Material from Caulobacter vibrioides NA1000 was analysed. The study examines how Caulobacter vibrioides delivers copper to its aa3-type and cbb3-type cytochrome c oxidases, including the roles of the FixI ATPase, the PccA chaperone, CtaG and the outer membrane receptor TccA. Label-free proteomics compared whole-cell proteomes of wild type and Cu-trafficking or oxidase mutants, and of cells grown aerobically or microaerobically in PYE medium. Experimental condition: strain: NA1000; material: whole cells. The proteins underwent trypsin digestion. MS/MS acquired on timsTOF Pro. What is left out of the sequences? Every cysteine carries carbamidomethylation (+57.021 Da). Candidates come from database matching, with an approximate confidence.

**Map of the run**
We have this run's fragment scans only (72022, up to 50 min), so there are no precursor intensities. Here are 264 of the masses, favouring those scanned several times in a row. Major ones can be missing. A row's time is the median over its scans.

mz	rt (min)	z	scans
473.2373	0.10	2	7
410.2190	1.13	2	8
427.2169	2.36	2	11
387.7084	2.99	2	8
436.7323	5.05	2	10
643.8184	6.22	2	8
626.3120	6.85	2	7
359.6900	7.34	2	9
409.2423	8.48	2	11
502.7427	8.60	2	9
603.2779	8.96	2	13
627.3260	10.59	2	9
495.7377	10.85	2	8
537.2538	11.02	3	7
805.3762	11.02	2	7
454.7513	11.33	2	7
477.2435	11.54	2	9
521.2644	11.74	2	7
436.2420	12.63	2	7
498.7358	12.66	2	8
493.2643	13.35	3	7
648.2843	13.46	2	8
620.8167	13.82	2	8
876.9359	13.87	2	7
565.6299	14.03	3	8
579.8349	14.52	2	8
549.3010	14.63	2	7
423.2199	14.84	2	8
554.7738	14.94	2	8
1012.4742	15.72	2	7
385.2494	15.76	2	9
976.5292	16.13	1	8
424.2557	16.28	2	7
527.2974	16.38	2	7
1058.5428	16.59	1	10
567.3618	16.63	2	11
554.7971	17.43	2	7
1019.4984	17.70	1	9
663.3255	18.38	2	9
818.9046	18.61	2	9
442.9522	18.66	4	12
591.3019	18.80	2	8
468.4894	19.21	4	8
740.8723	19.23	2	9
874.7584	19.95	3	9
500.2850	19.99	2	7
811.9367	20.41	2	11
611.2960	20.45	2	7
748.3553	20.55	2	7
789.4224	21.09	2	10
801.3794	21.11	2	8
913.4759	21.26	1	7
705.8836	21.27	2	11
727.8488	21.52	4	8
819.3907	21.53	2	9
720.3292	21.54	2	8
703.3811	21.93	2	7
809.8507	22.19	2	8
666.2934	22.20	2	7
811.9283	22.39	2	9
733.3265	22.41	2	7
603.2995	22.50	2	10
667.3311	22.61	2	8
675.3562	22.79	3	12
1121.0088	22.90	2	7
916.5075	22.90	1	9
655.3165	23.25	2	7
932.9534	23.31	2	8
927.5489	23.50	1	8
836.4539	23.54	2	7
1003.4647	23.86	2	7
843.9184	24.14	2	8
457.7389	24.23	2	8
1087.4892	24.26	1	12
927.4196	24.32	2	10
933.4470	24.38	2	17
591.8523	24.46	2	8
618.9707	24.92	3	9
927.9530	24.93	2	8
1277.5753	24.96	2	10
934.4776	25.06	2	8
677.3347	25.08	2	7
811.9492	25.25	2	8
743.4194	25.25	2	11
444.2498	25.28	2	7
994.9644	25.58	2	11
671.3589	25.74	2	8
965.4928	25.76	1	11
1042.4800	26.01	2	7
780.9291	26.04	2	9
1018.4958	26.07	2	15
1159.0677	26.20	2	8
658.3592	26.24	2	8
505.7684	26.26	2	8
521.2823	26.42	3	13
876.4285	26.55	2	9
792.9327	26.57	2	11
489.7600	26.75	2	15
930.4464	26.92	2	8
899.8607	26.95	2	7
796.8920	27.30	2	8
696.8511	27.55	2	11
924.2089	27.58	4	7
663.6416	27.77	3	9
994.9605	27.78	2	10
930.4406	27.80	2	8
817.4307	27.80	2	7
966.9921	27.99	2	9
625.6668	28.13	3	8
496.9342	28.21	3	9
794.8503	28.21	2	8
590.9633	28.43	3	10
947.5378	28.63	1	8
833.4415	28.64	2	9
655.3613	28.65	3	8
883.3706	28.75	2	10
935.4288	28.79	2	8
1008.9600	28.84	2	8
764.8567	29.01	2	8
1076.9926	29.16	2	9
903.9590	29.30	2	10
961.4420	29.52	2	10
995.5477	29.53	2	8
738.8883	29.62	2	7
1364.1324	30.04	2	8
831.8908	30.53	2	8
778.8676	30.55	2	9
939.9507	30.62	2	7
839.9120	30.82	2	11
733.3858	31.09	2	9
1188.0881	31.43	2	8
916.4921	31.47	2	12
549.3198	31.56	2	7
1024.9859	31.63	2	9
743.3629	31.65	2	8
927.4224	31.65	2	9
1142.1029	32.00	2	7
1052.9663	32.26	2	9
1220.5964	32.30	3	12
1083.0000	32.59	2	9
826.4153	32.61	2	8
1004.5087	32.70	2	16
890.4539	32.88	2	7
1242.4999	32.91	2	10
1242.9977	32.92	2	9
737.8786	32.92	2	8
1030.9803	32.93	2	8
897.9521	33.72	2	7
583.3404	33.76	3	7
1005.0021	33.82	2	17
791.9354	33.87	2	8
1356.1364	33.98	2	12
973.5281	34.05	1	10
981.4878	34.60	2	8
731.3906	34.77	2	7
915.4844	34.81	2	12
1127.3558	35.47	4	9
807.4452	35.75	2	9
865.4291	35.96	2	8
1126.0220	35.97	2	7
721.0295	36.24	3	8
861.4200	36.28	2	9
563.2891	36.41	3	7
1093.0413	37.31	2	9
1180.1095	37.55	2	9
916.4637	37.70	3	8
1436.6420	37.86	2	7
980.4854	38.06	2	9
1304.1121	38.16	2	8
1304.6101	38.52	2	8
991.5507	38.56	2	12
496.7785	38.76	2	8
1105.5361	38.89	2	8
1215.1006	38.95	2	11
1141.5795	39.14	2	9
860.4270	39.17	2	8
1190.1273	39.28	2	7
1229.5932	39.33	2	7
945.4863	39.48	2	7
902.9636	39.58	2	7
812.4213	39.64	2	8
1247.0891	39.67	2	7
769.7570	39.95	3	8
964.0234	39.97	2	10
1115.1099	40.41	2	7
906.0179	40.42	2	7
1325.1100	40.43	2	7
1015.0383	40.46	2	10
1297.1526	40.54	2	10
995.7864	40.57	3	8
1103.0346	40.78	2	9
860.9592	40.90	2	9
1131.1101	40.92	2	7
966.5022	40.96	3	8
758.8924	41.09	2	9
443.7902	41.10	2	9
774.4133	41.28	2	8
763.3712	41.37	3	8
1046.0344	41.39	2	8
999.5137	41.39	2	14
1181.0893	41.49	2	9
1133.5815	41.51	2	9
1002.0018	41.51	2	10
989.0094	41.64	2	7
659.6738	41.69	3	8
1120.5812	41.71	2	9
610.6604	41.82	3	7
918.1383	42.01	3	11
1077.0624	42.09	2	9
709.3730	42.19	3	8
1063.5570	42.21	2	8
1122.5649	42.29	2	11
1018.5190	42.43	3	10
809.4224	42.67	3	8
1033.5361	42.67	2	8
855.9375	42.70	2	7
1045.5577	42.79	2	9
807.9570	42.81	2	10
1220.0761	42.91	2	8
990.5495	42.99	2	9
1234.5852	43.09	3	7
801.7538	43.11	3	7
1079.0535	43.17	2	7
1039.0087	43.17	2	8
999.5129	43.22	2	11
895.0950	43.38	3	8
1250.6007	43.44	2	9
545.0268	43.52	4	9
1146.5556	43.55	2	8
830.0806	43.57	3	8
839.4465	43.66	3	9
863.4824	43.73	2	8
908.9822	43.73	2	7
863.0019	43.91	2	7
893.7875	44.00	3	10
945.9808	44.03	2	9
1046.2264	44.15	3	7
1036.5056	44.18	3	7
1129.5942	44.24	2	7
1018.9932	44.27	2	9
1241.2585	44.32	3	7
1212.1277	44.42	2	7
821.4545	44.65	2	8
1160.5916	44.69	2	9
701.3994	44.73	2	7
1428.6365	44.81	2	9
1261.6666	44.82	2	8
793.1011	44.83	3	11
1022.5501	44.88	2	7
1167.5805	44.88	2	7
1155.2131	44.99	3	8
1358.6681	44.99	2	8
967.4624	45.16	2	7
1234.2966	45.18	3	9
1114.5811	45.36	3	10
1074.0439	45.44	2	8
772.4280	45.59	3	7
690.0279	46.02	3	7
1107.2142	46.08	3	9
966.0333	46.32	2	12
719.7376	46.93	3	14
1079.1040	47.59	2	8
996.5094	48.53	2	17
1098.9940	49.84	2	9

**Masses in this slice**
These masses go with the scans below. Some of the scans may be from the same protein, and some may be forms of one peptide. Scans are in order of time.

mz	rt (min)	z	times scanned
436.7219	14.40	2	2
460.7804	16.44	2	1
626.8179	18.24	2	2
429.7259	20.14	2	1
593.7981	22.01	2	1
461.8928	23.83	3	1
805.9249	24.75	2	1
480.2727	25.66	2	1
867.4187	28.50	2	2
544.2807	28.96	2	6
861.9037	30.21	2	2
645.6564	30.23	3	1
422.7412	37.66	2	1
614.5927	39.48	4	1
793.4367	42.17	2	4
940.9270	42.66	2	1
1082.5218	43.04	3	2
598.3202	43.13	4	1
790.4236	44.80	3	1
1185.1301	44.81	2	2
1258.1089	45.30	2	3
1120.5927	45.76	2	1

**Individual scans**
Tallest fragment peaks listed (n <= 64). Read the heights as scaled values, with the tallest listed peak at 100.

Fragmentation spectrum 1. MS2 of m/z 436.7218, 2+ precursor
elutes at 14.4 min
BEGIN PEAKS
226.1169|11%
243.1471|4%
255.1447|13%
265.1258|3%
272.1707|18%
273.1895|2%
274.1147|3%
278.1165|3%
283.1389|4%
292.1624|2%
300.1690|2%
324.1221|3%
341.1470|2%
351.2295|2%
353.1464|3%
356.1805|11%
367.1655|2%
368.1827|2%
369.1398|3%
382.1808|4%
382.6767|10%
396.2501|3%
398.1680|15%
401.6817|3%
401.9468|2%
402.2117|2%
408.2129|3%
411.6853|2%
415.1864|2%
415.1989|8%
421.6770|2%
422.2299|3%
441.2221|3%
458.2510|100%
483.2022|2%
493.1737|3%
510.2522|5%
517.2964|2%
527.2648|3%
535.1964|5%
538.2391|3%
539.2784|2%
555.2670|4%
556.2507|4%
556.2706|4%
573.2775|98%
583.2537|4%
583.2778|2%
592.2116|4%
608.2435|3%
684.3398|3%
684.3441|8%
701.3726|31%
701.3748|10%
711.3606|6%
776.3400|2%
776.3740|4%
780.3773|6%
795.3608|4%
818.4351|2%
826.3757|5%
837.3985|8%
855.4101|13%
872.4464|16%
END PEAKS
Call: GNKDWPR 99%
Labelled peaks: 243.15 is NK internal, 255.14 is y2-NH3, 272.17 is y2, 283.14 is b3-NH3, 300.17 is b3, 341.15 is b6-NH3^2+, 398.17 is b4-NH3, 408.21 is y6^2+, 415.20 is b4, 441.22 is y3-NH3, 458.25 is y3, 527.26 is KDWP internal, 555.27 is y4-H2O, 556.25 is y4-NH3, 573.28 is y4, 583.25 is b5-H2O, 684.34 is y5-NH3, 701.37 is y5

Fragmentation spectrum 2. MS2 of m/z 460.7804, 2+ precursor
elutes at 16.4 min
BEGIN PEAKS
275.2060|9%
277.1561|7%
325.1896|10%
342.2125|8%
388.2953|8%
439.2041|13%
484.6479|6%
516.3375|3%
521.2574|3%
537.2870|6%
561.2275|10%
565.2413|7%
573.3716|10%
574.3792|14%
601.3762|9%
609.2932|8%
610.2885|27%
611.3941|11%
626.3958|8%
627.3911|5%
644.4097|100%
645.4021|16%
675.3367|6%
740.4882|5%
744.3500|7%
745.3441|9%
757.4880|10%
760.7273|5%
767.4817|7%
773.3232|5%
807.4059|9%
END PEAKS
Call: YLAGQIKK 99%
Labelled peaks: 275.21 is y2, 277.16 is b2, 388.30 is y3, 573.37 is y5, 627.39 is y6-NH3, 644.41 is y6, 757.49 is y7

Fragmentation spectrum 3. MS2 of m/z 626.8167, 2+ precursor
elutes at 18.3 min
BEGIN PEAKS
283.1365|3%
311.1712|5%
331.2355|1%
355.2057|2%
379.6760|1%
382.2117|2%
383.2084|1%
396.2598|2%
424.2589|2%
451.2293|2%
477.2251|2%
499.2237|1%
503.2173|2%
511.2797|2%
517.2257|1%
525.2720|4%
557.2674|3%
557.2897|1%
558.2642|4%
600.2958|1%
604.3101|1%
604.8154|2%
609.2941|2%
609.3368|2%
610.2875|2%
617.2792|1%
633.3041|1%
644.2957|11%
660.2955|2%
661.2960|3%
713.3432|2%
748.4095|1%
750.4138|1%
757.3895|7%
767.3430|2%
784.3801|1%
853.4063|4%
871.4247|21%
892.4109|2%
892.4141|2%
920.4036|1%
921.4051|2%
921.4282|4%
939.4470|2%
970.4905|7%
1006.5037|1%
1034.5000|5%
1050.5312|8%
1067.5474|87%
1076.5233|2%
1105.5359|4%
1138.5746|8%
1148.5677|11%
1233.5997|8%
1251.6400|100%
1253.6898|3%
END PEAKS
Call: NAPVNLSSDAHK 99%
Labelled peaks: 283.14 is b3, 311.17 is PVN internal, 355.21 is y3, 382.21 is b4, 525.27 is y10-H2O^2+, 557.27 is y5, 609.34 is b6, 644.30 is y6, 757.39 is y7, 853.41 is y8-H2O, 871.42 is y8, 970.49 is y9, 1050.53 is y10-NH3, 1067.55 is y10, 1138.57 is y11

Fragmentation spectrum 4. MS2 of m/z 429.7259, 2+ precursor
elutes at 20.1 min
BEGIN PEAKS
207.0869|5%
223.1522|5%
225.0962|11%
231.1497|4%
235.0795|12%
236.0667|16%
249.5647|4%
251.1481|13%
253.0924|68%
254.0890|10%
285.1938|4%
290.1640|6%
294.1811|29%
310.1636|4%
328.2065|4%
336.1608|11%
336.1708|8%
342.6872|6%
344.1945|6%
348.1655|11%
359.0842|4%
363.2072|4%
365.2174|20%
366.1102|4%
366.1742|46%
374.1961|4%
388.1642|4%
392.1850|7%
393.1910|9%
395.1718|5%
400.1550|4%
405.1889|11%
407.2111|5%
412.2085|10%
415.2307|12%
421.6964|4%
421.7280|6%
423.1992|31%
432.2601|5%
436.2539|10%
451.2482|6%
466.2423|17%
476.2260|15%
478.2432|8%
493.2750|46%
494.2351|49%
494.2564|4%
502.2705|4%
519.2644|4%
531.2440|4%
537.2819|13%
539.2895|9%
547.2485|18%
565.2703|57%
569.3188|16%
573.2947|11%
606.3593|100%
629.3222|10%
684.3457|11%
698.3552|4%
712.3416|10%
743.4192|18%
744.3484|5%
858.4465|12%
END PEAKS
Call: DHLGAAFK 99%
Labelled peaks: 225.10 is a2, 235.08 is b2-H2O, 251.15 is HL internal, 253.09 is b2, 294.18 is y2, 348.17 is b3-H2O, 365.22 is y3, 366.17 is b3, 405.19 is b4-H2O, 423.20 is b4, 436.25 is y4, 466.24 is a5, 476.23 is b5-H2O, 493.28 is y5, 494.24 is b5, 565.27 is b6, 606.36 is y6, 684.35 is a7, 712.34 is b7, 743.42 is y7, 858.45 is precursor

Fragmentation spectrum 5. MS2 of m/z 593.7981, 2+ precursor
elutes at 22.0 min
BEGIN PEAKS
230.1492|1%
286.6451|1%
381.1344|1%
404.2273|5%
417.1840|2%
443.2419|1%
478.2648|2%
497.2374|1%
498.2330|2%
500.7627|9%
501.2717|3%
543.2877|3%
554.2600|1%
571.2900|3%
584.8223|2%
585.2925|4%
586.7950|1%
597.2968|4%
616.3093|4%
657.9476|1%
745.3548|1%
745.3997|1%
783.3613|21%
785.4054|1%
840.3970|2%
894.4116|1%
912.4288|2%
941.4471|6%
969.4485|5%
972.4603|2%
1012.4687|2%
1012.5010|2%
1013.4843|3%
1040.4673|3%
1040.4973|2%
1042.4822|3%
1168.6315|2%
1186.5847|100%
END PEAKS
Call: GEVREPDWAK 99%
Labelled peaks: 404.23 is y3, 498.23 is REPD internal, 500.76 is y8^2+, 543.29 is a5, 554.26 is b5-NH3, 571.29 is b5, 585.29 is precursor-NH3^2+, 616.31 is y5, 745.35 is y6, 783.36 is b7, 941.45 is a8, 969.45 is b8, 1040.47 is b9, 1186.58 is precursor

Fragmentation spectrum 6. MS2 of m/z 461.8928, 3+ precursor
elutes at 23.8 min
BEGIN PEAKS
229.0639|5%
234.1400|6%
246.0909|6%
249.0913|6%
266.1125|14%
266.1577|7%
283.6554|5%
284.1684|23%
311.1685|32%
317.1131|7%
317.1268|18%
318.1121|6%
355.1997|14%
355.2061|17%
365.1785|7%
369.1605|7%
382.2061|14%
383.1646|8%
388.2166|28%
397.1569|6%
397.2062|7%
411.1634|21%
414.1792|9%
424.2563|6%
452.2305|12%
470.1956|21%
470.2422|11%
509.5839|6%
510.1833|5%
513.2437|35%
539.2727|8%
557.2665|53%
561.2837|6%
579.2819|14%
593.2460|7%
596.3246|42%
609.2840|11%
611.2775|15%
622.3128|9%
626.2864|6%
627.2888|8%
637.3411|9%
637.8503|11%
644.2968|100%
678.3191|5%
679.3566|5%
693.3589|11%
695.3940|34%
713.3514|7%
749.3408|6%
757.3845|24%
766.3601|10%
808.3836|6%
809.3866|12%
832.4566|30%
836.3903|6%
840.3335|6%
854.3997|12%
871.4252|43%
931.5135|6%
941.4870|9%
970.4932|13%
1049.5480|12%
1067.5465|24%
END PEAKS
Relative to scan 3, the neutral mass is about 131.04 Da heavier. Shared peaks include scan 3's y3, y5, y6, y7, y8, y9 and y10. Moved by the same mass: scan 3's b3 to 414.18 (b4 here), b4 to 513.24 (b5 here).
Call: MNAPVNLSSDAHK 99%
Labelled peaks: 229.06 is b2-NH3, 246.09 is b2, 284.17 is y2, 311.17 is PVN internal, 317.13 is b3, 355.21 is y3, 382.21 is NAPV internal, 397.16 is b4-NH3, 411.16 is SDAH internal, 414.18 is b4, 424.26 is PVNL internal, 452.23 is y4-H2O, 513.24 is b5, 557.27 is y5, 561.28 is y11-NH3^2+, 609.28 is b6-H2O, 626.29 is y6-H2O, 627.29 is b6, 644.30 is y6, 757.38 is y7, 809.39 is b8-H2O, 854.40 is y8-NH3, 871.43 is y8, 970.49 is y9, 1049.55 is y10-H2O, 1067.55 is y10

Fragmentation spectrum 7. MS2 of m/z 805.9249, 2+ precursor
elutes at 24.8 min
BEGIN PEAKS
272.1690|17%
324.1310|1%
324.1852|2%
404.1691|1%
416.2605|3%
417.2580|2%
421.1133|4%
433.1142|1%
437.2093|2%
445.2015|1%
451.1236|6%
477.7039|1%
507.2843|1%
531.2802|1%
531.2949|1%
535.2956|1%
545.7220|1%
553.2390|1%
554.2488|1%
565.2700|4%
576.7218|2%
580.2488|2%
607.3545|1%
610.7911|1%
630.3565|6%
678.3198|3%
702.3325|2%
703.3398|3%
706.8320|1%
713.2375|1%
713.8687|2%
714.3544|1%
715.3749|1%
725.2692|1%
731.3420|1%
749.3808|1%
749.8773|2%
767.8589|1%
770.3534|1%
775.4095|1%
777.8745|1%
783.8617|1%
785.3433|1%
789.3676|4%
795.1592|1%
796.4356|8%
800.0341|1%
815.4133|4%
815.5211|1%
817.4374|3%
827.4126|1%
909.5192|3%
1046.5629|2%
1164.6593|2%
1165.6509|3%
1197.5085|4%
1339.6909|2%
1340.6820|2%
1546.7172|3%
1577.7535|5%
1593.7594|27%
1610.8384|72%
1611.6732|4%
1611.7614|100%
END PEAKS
Call: IAHDQHLPALAGDPR 70% or IAHDQHLPAIAGDPR 20%
Labelled peaks (top candidate): 272.17 is y2, 437.21 is b4, 565.27 is b5, 702.33 is b6, 713.87 is y13^2+, 749.38 is y14^2+, 749.88 is y14^2+ iso1, 796.44 is y8, 815.41 is b7, 909.52 is y9, 1046.56 is y10, 1339.69 is b13, 1610.84 is precursor

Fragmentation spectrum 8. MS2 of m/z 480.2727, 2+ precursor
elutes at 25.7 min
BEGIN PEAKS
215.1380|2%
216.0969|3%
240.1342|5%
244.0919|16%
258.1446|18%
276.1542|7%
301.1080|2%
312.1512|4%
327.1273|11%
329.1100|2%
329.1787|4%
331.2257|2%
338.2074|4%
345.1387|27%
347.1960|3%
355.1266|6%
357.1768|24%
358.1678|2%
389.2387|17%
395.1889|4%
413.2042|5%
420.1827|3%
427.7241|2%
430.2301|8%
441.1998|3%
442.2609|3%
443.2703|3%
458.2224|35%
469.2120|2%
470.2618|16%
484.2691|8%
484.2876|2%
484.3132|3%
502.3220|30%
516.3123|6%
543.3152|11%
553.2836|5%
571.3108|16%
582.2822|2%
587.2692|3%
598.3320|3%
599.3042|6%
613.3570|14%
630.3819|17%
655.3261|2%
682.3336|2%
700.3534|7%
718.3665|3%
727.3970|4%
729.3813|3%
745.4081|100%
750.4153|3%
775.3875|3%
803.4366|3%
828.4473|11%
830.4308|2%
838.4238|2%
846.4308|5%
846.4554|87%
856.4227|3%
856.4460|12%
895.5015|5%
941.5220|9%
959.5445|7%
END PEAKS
Call: LTDQLIEK 99%
Labelled peaks: 215.14 is b2, 216.10 is DQ-CO internal, 244.09 is DQ internal, 258.14 is y2-H2O, 276.15 is y2, 312.15 is b3-H2O, 327.13 is TDQ-H2O internal, 345.14 is TDQ internal, 357.18 is DQL internal, 389.24 is y3, 430.23 is a4, 441.20 is b4-NH3, 458.22 is b4, 470.26 is DQLI internal, 484.31 is y4-H2O, 502.32 is y4, 543.32 is a5, 571.31 is b5, 613.36 is y5-NH3, 630.38 is y5, 727.40 is y6-H2O, 745.41 is y6, 828.45 is y7-H2O, 846.46 is y7, 959.54 is precursor

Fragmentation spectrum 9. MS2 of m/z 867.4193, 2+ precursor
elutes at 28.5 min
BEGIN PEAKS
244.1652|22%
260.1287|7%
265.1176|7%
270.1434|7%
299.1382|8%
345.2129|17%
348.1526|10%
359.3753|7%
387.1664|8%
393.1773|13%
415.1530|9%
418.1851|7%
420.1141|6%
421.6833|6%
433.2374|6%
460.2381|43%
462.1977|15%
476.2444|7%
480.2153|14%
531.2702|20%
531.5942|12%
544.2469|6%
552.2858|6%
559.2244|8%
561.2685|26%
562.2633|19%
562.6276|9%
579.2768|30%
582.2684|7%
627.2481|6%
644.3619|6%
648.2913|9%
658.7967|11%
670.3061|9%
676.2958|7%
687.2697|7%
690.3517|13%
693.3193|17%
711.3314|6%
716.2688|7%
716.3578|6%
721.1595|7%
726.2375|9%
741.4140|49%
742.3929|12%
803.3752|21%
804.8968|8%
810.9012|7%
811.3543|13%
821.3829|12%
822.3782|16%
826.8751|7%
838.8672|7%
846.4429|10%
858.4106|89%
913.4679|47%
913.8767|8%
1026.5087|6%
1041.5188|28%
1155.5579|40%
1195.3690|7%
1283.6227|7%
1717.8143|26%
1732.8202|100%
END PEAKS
Call: unassigned
Some peaks fit a peptide that may have been co-isolated: GAYTSVNQGDPLANTPK, 2+, precursor 866.93. Ions: 244.17 is y2, 345.21 is y3, 393.18 is b4, 579.28 is b6, 693.32 is b7, 821.38 is b8

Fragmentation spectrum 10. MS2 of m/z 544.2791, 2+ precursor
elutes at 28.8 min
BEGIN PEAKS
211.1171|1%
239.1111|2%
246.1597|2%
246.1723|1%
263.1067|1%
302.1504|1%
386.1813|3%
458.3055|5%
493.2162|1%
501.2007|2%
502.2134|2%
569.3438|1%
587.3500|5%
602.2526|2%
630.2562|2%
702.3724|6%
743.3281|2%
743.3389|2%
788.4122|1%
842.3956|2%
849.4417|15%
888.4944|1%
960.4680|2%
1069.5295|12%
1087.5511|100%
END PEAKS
Call: unassigned

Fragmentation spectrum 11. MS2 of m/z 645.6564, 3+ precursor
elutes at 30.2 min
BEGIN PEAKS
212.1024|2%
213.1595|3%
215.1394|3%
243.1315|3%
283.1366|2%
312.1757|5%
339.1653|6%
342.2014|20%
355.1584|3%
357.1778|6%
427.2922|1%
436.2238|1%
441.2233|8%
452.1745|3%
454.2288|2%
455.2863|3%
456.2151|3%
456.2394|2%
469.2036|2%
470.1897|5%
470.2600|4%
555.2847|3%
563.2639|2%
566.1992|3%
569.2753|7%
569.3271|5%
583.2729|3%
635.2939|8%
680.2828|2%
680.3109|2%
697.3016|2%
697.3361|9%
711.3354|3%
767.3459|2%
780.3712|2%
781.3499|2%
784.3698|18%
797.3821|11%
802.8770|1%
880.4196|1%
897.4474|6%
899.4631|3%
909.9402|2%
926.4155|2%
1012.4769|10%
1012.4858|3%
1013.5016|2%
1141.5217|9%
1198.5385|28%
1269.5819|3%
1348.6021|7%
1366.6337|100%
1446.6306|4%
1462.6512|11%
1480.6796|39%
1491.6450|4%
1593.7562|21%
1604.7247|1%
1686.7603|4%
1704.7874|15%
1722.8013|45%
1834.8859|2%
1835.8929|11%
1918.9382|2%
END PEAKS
Call: VIEINPAGEDLSQQEHR 99%
Labelled peaks: 212.10 is NP internal, 213.16 is b2, 215.14 is IE-CO internal, 243.13 is IE internal, 312.18 is y2, 339.17 is EIN-H2O internal, 342.20 is b3, 355.16 is PAGE internal, 357.18 is EIN internal, 427.29 is a4, 441.22 is y3, 454.23 is EINP internal, 455.29 is b4, 470.19 is PAGED internal, 470.26 is IEIN internal, 569.28 is y4, 569.33 is b5, 583.27 is PAGEDL internal, 635.29 is y11^2+, 680.31 is y5-NH3, 697.34 is y5, 767.35 is y6-NH3, 784.37 is y6, 797.38 is y14^2+, 880.42 is y7-NH3, 897.45 is y7, 909.94 is y16-NH3^2+, 1012.48 is y8, 1141.52 is y9, 1198.54 is y10, 1269.58 is y11, 1366.63 is y12, 1462.65 is y13-H2O, 1480.68 is y13, 1593.76 is y14, 1704.79 is y15-H2O, 1722.80 is y15, 1835.89 is y16

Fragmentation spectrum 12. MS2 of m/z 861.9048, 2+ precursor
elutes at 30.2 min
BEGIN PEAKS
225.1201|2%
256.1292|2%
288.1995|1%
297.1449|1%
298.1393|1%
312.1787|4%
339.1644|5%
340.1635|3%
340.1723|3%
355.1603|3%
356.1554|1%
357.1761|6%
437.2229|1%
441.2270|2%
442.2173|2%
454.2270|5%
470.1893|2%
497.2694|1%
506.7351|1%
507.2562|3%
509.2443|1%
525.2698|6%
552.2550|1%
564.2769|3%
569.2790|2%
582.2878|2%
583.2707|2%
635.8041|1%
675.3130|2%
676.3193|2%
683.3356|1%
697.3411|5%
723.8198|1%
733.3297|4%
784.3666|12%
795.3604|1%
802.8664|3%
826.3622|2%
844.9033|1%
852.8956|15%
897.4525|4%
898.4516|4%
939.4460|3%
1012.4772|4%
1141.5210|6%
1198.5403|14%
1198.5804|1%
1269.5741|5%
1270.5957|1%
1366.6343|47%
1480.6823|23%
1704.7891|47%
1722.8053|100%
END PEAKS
Against scan 11, the neutral mass is about 212.15 Da lighter. Shared peaks include that scan's y6, y7, y8, y9, y10, y11, y12 and y13. Shifted by that mass: that scan's b5 to 357.18 (b3 here).
Call: EINPAGEDLSQQEHR 99%
Labelled peaks: 225.12 is b2-H2O, 312.18 is y2, 339.16 is b3-H2O, 340.16 is NPAG internal, 355.16 is PAGE internal, 357.18 is b3, 441.23 is y3, 454.23 is b4, 470.19 is PAGED internal, 497.27 is a5, 506.74 is y8^2+, 507.26 is b5-H2O, 525.27 is b5, 552.26 is y4-NH3, 564.28 is b6-H2O, 569.28 is y4, 582.29 is b6, 583.27 is PAGEDL internal, 675.31 is y12-NH3^2+, 697.34 is y5, 784.37 is y6, 826.36 is b8, 852.90 is precursor-H2O^2+, 897.45 is y7, 898.45 is y7 iso1, 939.45 is b9, 1012.48 is y8, 1141.52 is y9, 1198.54 is y10, 1269.57 is y11, 1366.63 is y12, 1480.68 is y13, 1722.81 is precursor

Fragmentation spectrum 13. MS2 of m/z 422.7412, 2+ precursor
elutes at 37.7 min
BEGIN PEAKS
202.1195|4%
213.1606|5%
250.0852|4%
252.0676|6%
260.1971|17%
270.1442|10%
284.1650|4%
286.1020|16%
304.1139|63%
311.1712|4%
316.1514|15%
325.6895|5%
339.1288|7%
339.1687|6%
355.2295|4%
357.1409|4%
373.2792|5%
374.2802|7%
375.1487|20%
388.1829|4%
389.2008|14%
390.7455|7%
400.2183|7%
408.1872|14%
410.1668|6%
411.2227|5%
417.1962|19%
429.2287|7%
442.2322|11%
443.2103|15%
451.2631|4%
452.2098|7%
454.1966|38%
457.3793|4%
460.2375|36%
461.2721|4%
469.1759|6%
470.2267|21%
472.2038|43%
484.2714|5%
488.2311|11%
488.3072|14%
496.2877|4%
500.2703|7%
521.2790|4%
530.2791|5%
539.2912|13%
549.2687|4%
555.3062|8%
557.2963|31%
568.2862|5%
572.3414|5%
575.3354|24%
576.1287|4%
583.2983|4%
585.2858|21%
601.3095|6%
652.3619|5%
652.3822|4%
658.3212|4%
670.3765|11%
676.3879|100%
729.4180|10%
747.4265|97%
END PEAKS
Call: PATSDLLK 99%
Labelled peaks: 260.20 is y2, 270.14 is b3, 286.10 is TSD-H2O internal, 304.11 is TSD internal, 316.15 is SDL internal, 339.17 is b4-H2O, 373.28 is y3, 375.15 is ATSD internal, 417.20 is TSDL internal, 454.20 is b5-H2O, 472.20 is b5, 488.31 is y4, 557.30 is a6, 575.34 is y5, 585.29 is b6, 676.39 is y6, 729.42 is y7-H2O, 747.43 is y7

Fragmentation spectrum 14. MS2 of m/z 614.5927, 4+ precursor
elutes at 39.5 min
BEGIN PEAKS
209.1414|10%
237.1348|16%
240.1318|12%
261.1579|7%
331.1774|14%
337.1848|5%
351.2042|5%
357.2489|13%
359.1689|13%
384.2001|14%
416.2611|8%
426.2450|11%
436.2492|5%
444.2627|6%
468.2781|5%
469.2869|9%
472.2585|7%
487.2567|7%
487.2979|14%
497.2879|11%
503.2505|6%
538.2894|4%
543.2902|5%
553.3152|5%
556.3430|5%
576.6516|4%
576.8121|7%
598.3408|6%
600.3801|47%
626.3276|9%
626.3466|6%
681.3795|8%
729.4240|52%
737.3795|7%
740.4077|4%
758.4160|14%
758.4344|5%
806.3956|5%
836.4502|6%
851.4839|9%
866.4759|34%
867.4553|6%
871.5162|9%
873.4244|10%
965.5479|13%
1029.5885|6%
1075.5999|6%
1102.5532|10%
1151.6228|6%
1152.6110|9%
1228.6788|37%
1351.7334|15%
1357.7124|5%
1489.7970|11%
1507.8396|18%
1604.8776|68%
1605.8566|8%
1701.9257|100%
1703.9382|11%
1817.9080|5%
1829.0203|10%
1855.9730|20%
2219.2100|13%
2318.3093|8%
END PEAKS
Call: HVFLEKPPGVTVGEVHELAAVAR 99%
Labelled peaks: 209.14 is a2, 237.13 is b2, 261.16 is FL internal, 351.20 is PPGV internal, 384.20 is b3, 416.26 is y4, 426.25 is b7^2+, 468.28 is LEKP internal, 487.30 is y5, 497.29 is b4, 600.38 is y6, 626.33 is b5, 681.38 is b13^2+, 729.42 is y7, 737.38 is b14-NH3^2+, 740.41 is y21^3+, 851.48 is b7, 866.48 is y8, 965.55 is y9, 1151.62 is y11, 1351.73 is y13, 1489.80 is y15-H2O, 1507.84 is y15, 1604.88 is y16, 1701.93 is y17, 1855.97 is b17, 2219.21 is y21, 2318.31 is y22

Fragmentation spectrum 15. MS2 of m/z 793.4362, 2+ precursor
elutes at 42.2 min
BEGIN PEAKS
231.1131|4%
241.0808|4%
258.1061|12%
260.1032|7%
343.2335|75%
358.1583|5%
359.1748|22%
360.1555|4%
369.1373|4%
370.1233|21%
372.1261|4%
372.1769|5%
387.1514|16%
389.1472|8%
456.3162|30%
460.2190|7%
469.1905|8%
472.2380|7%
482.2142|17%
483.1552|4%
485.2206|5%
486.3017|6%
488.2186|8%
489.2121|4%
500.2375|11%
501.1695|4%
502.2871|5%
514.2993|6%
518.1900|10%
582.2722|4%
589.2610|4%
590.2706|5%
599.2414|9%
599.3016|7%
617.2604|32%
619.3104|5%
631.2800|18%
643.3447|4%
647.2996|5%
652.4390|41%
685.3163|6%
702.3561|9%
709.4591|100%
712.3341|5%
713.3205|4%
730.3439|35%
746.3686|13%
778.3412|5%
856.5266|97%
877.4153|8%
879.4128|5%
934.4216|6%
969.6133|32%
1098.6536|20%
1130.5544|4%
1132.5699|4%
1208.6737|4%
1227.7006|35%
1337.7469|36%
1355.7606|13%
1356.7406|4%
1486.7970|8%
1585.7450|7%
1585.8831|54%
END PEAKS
Call: VMQEEIFGPVLPVK 99%
Labelled peaks: 231.11 is b2, 258.11 is QE internal, 343.23 is y3, 359.17 is b3, 369.14 is QEE-H2O internal, 372.18 is EEI internal, 387.15 is QEE internal, 389.15 is MQE internal, 456.32 is y4, 460.22 is a4, 488.22 is b4, 500.24 is QEEI internal, 518.19 is MQEE internal, 589.26 is a5, 599.24 is b5-H2O, 617.26 is b5, 652.44 is y6, 709.46 is y7, 712.33 is b6-H2O, 713.32 is b6-NH3, 730.34 is b6, 856.53 is y8, 877.42 is b7, 969.61 is y9, 1098.65 is y10, 1130.55 is b10, 1227.70 is y11, 1337.75 is y12-H2O, 1355.76 is y12, 1486.80 is y13

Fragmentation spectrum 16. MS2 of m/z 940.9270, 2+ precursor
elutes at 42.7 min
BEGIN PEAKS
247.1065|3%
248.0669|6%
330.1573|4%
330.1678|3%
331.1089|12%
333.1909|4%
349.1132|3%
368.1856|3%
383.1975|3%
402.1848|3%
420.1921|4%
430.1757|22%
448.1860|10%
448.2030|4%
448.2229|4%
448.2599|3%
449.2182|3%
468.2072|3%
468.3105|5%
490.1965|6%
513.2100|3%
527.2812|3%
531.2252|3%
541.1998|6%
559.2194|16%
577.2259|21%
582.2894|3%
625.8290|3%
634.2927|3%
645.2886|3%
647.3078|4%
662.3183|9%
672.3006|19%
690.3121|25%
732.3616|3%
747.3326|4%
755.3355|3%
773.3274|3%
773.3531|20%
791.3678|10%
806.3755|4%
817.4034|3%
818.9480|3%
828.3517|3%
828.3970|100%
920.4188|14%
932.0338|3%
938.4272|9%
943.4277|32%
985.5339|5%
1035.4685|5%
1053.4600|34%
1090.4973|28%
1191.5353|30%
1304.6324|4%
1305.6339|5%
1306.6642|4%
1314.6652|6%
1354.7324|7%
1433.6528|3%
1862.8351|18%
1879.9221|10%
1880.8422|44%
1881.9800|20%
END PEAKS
Call: SCTVELTFDPPWDASR 99%
Labelled peaks: 248.07 is b2, 330.17 is TVE internal, 331.11 is b3-H2O, 333.19 is y3, 349.11 is b3, 420.19 is a4, 430.18 is b4-H2O, 448.19 is b4, 448.22 is y4, 490.20 is CTVE internal, 559.22 is b5-H2O, 577.23 is b5, 634.29 is y5, 662.32 is a6, 672.30 is b6-H2O, 690.31 is b6, 773.35 is b7-H2O, 791.37 is b7, 817.40 is y14^2+, 828.40 is y7, 920.42 is b8-H2O, 938.43 is b8, 943.43 is y8, 1053.46 is b9, 1090.50 is y9, 1191.54 is y10, 1304.63 is y11, 1305.63 is y11 iso1, 1433.65 is b12, 1880.84 is precursor

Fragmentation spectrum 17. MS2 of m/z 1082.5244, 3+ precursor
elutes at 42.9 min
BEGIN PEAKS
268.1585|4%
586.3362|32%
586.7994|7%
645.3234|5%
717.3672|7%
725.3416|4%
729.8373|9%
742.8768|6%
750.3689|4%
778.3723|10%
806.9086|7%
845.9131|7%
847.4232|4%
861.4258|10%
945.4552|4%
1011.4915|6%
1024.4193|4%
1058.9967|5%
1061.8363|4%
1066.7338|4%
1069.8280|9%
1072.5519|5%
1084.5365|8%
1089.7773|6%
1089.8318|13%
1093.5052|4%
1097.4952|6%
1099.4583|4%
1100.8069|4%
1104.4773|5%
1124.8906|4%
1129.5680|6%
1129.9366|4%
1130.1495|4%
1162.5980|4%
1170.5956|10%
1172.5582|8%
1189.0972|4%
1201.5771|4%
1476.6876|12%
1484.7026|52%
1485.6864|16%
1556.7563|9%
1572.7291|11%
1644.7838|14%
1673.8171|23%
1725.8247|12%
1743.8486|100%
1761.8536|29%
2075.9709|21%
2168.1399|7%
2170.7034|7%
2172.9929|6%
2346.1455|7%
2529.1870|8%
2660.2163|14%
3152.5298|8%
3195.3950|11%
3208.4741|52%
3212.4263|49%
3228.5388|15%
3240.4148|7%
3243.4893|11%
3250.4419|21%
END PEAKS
Call: VDVSDSKDVAIDMTLTAPGCPVAGEMPGWVK 90%
Labelled peaks: 586.34 is y5, 717.37 is y6, 729.84 is b14-H2O^2+, 778.37 is y15^2+, 845.91 is b16^2+, 945.46 is b9, 1059.00 is y20^2+, 1129.57 is b11, 1170.60 is y11, 1476.69 is b14, 1484.70 is y14, 1572.73 is b15-NH3, 1743.85 is b17-H2O, 1761.85 is b17, 2075.97 is b20, 2172.99 is b21, 2529.19 is b25, 2660.22 is b26

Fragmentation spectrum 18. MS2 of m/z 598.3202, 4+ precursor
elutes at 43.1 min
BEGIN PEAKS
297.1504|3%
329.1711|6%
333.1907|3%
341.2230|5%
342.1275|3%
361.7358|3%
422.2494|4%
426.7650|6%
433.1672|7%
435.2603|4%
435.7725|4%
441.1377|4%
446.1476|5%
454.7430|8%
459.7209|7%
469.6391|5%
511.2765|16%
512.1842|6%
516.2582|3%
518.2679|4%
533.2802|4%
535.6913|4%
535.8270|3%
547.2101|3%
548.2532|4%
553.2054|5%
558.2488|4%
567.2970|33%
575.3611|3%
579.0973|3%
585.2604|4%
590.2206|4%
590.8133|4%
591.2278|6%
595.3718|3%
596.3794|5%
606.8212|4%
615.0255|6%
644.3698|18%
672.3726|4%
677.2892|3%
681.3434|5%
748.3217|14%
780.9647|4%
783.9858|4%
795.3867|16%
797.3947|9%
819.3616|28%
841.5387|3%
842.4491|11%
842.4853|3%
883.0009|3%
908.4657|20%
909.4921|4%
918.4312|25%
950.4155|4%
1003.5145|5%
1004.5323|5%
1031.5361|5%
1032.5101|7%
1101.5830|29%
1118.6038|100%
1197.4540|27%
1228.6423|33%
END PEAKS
Call: DRFEEAAVLLQPLLNNPHASR 99%
Labelled peaks: 333.19 is y3, 454.74 is y8^2+, 459.72 is b8^2+, 511.28 is y9^2+, 516.26 is b9^2+, 548.25 is b4, 567.30 is y5, 677.29 is b5, 681.34 is y6, 748.32 is b6, 795.39 is y7, 819.36 is b7, 908.47 is y8, 918.43 is b8, 1003.51 is a9, 1004.53 is y9-NH3, 1031.54 is b9, 1101.58 is y10-NH3, 1118.60 is y10, 1228.64 is y11-H2O

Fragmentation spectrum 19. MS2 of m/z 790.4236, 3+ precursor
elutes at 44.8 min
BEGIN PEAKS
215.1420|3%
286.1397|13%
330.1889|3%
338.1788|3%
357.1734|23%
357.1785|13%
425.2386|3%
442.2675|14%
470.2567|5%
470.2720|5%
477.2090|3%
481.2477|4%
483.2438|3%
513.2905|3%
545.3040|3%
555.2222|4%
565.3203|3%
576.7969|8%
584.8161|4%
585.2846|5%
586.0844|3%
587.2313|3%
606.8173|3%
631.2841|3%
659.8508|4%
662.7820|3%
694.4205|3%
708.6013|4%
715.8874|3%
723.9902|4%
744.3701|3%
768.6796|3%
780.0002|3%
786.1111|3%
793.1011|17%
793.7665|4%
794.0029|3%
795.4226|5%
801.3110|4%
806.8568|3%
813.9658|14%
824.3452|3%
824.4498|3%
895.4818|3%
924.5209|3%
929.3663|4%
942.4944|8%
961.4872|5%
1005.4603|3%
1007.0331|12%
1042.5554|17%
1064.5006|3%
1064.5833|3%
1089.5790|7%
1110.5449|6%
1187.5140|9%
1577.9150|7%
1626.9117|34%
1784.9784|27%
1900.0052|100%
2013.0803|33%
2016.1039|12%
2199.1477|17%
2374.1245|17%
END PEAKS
Call: GLDAIDGTPVLDIKPVMSGFAPR 90%
Labelled peaks: 286.14 is b3, 357.18 is b4, 425.24 is PVLD internal, 442.27 is a5, 470.26 is b5, 481.25 is y9^2+, 545.30 is y10^2+, 585.28 is b6, 715.89 is y13^2+, 813.97 is y15^2+, 961.49 is y9, 1007.03 is y19^2+, 1042.56 is y20^2+, 1089.58 is y10, 1626.91 is y15, 1784.98 is y17, 1900.01 is y18, 2013.08 is y19, 2199.15 is y21

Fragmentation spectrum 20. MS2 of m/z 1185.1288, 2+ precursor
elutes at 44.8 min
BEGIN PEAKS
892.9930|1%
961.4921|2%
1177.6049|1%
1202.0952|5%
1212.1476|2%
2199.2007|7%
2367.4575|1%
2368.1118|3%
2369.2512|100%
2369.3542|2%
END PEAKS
Call: GLDAIDGTPVLDIKPVMSGFAPR 60%
Labelled peaks: 892.99 is y17^2+, 961.49 is y9, 2369.25 is precursor

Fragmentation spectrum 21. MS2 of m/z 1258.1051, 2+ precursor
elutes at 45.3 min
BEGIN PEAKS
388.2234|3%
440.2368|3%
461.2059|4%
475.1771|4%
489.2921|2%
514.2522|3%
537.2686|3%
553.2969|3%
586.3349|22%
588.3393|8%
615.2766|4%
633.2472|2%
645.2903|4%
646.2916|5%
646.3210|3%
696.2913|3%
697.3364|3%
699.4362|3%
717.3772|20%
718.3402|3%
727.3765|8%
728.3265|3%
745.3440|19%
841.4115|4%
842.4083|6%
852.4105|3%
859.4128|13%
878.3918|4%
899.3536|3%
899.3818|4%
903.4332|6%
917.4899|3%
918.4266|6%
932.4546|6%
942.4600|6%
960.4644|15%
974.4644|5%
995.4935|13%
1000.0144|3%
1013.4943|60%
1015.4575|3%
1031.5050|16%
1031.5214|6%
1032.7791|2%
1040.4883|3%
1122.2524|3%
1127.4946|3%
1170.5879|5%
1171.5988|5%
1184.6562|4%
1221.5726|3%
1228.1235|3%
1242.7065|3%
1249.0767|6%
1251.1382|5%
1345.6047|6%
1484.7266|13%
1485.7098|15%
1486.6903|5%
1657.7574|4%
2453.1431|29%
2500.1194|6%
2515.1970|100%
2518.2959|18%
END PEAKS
Relative to scan 17, the neutral mass is about 730.36 Da lighter. The peaks in common include that scan's y5, y6, y11 and y14. Shifted by that mass: scan 17's b17 to 1031.51 (b10 here), b20 to 1345.60 (b13 here).
Call: DVAIDMTLTAPGCPVAGEMPGWVK 90%
Labelled peaks: 461.21 is IDMT internal, 514.25 is b5, 586.33 is y5, 645.29 is b6, 717.38 is y6, 728.33 is b7-H2O, 841.41 is b8-H2O, 859.41 is b8, 903.43 is y8, 942.46 is b9-H2O, 960.46 is b9, 974.46 is y9, 1013.49 is b10-H2O, 1031.51 is b10, 1170.59 is y11, 1171.60 is y11 iso1, 1249.08 is precursor-H2O^2+, 1345.60 is b13, 1484.73 is y14, 2515.20 is precursor

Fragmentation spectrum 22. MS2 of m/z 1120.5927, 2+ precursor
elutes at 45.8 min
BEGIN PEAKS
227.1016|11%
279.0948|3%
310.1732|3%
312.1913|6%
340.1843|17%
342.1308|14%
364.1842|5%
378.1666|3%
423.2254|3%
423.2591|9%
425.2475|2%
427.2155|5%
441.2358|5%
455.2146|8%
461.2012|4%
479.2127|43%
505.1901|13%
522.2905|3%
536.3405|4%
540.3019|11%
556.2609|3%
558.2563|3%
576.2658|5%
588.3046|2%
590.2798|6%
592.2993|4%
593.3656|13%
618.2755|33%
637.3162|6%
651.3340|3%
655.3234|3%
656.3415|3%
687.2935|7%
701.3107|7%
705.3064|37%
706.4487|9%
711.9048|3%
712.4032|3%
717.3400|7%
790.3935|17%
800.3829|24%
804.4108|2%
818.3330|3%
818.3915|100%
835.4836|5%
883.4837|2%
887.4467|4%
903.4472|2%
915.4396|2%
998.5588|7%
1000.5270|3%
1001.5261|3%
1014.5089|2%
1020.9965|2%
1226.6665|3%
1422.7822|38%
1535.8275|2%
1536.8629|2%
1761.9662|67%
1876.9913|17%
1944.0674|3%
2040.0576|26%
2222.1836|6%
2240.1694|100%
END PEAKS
Call: TVYDPEIPVDIYELGLIYK 99%
Labelled peaks: 227.10 is PE internal, 279.09 is YD internal, 310.17 is y2, 340.18 is PEI internal, 342.13 is DPE internal, 364.18 is b3, 378.17 is VYD internal, 423.26 is y3, 455.21 is DPEI internal, 461.20 is b4-H2O, 479.21 is b4, 505.19 is YDPE internal, 536.34 is y4, 558.26 is b5-H2O, 576.27 is b5, 588.30 is PVDIY internal, 593.37 is y5, 651.33 is PEIPVD internal, 687.29 is b6-H2O, 705.31 is b6, 706.45 is y6, 711.90 is y12^2+, 712.40 is y12^2+ iso1, 717.34 is PVDIYE internal, 790.39 is a7, 800.38 is b7-H2O, 818.39 is b7, 835.48 is y7, 887.45 is a8, 915.44 is b8, 998.56 is y8, 1014.51 is b9, 1226.67 is y10, 1422.78 is y12, 1761.97 is y15, 1876.99 is y16, 2040.06 is y17, 2240.17 is precursor

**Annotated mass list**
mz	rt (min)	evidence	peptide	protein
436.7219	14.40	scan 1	GNKDWPR	TsaA-like domain-containing protein (A0A0H3C592)
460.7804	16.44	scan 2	YLAGQIKK	calB
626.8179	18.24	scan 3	NAPVNLSSDAHK	calB
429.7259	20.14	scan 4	DHLGAAFK	MA superfamily peptidase (A0A0H3C6I6)
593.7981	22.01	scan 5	GEVREPDWAK	TsaA-like domain-containing protein (A0A0H3C592)
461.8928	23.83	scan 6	MNAPVNLSSDAHK	calB
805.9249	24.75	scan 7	IAHDQHLPALAGDPR (I or L uncertain)	D-galactose 1-dehydrogenase (A0A0H3C753)
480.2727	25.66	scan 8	LTDQLIEK	FeS assembly SUF system protein (A0A0H3C9H0)
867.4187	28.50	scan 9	unlabelled	-
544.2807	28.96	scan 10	unlabelled	-
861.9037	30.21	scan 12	EINPAGEDLSQQEHR	calB
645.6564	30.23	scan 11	VIEINPAGEDLSQQEHR	calB
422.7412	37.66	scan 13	PATSDLLK	calB
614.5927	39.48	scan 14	HVFLEKPPGVTVGEVHELAAVAR	D-galactose 1-dehydrogenase (A0A0H3C753)
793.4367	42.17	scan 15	VMQEEIFGPVLPVK	calB
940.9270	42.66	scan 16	SCTVELTFDPPWDASR	FeS assembly SUF system protein (A0A0H3C9H0)
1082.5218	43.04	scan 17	VDVSDSKDVAIDMTLTAPGCPVAGEMPGWVK	FeS assembly SUF system protein (A0A0H3C9H0)
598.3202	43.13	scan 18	DRFEEAAVLLQPLLNNPHASR	MA superfamily peptidase (A0A0H3C6I6)
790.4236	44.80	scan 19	GLDAIDGTPVLDIKPVMSGFAPR	TsaA-like domain-containing protein (A0A0H3C592)
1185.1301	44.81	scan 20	GLDAIDGTPVLDIKPVMSGFAPR (uncertain)	TsaA-like domain-containing protein (A0A0H3C592), if the peptide is right
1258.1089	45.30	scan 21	DVAIDMTLTAPGCPVAGEMPGWVK	FeS assembly SUF system protein (A0A0H3C9H0)
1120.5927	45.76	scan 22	TVYDPEIPVDIYELGLIYK	FeS assembly SUF system protein (A0A0H3C9H0)

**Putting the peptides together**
- Scans 1, 5 and 19: 3 peptides of TsaA-like domain-containing protein (CCNA_00119, A0A0H3C592). These scans cover residues 74-80 and 114-146 of its 153 residues. Scan 20 may belong here too.
- Scans 2, 3, 6, 11, 12, 13 and 15: 7 peptides of Probable coniferyl aldehyde dehydrogenase (calB, Q9A777). These scans cover residues 1-13, 160-167, 323-339, 355-368 and 478-485 of its 485 residues.
- Scans 4 and 18: 2 peptides of MA superfamily peptidase (CCNA_01122, A0A0H3C6I6). These scans cover residues 395-402 and 458-478 of its 511 residues.
- Scans 7 and 14: 2 peptides of D-galactose 1-dehydrogenase (CCNA_01018, A0A0H3C753). These scans cover residues 12-26 and 84-106 of its 307 residues.
- Scans 8, 16, 17, 21 and 22: 5 peptides of FeS assembly SUF system protein (CCNA_01935, A0A0H3C9H0). These scans cover residues 21-28, 31-80 and 91-106 of its 118 residues.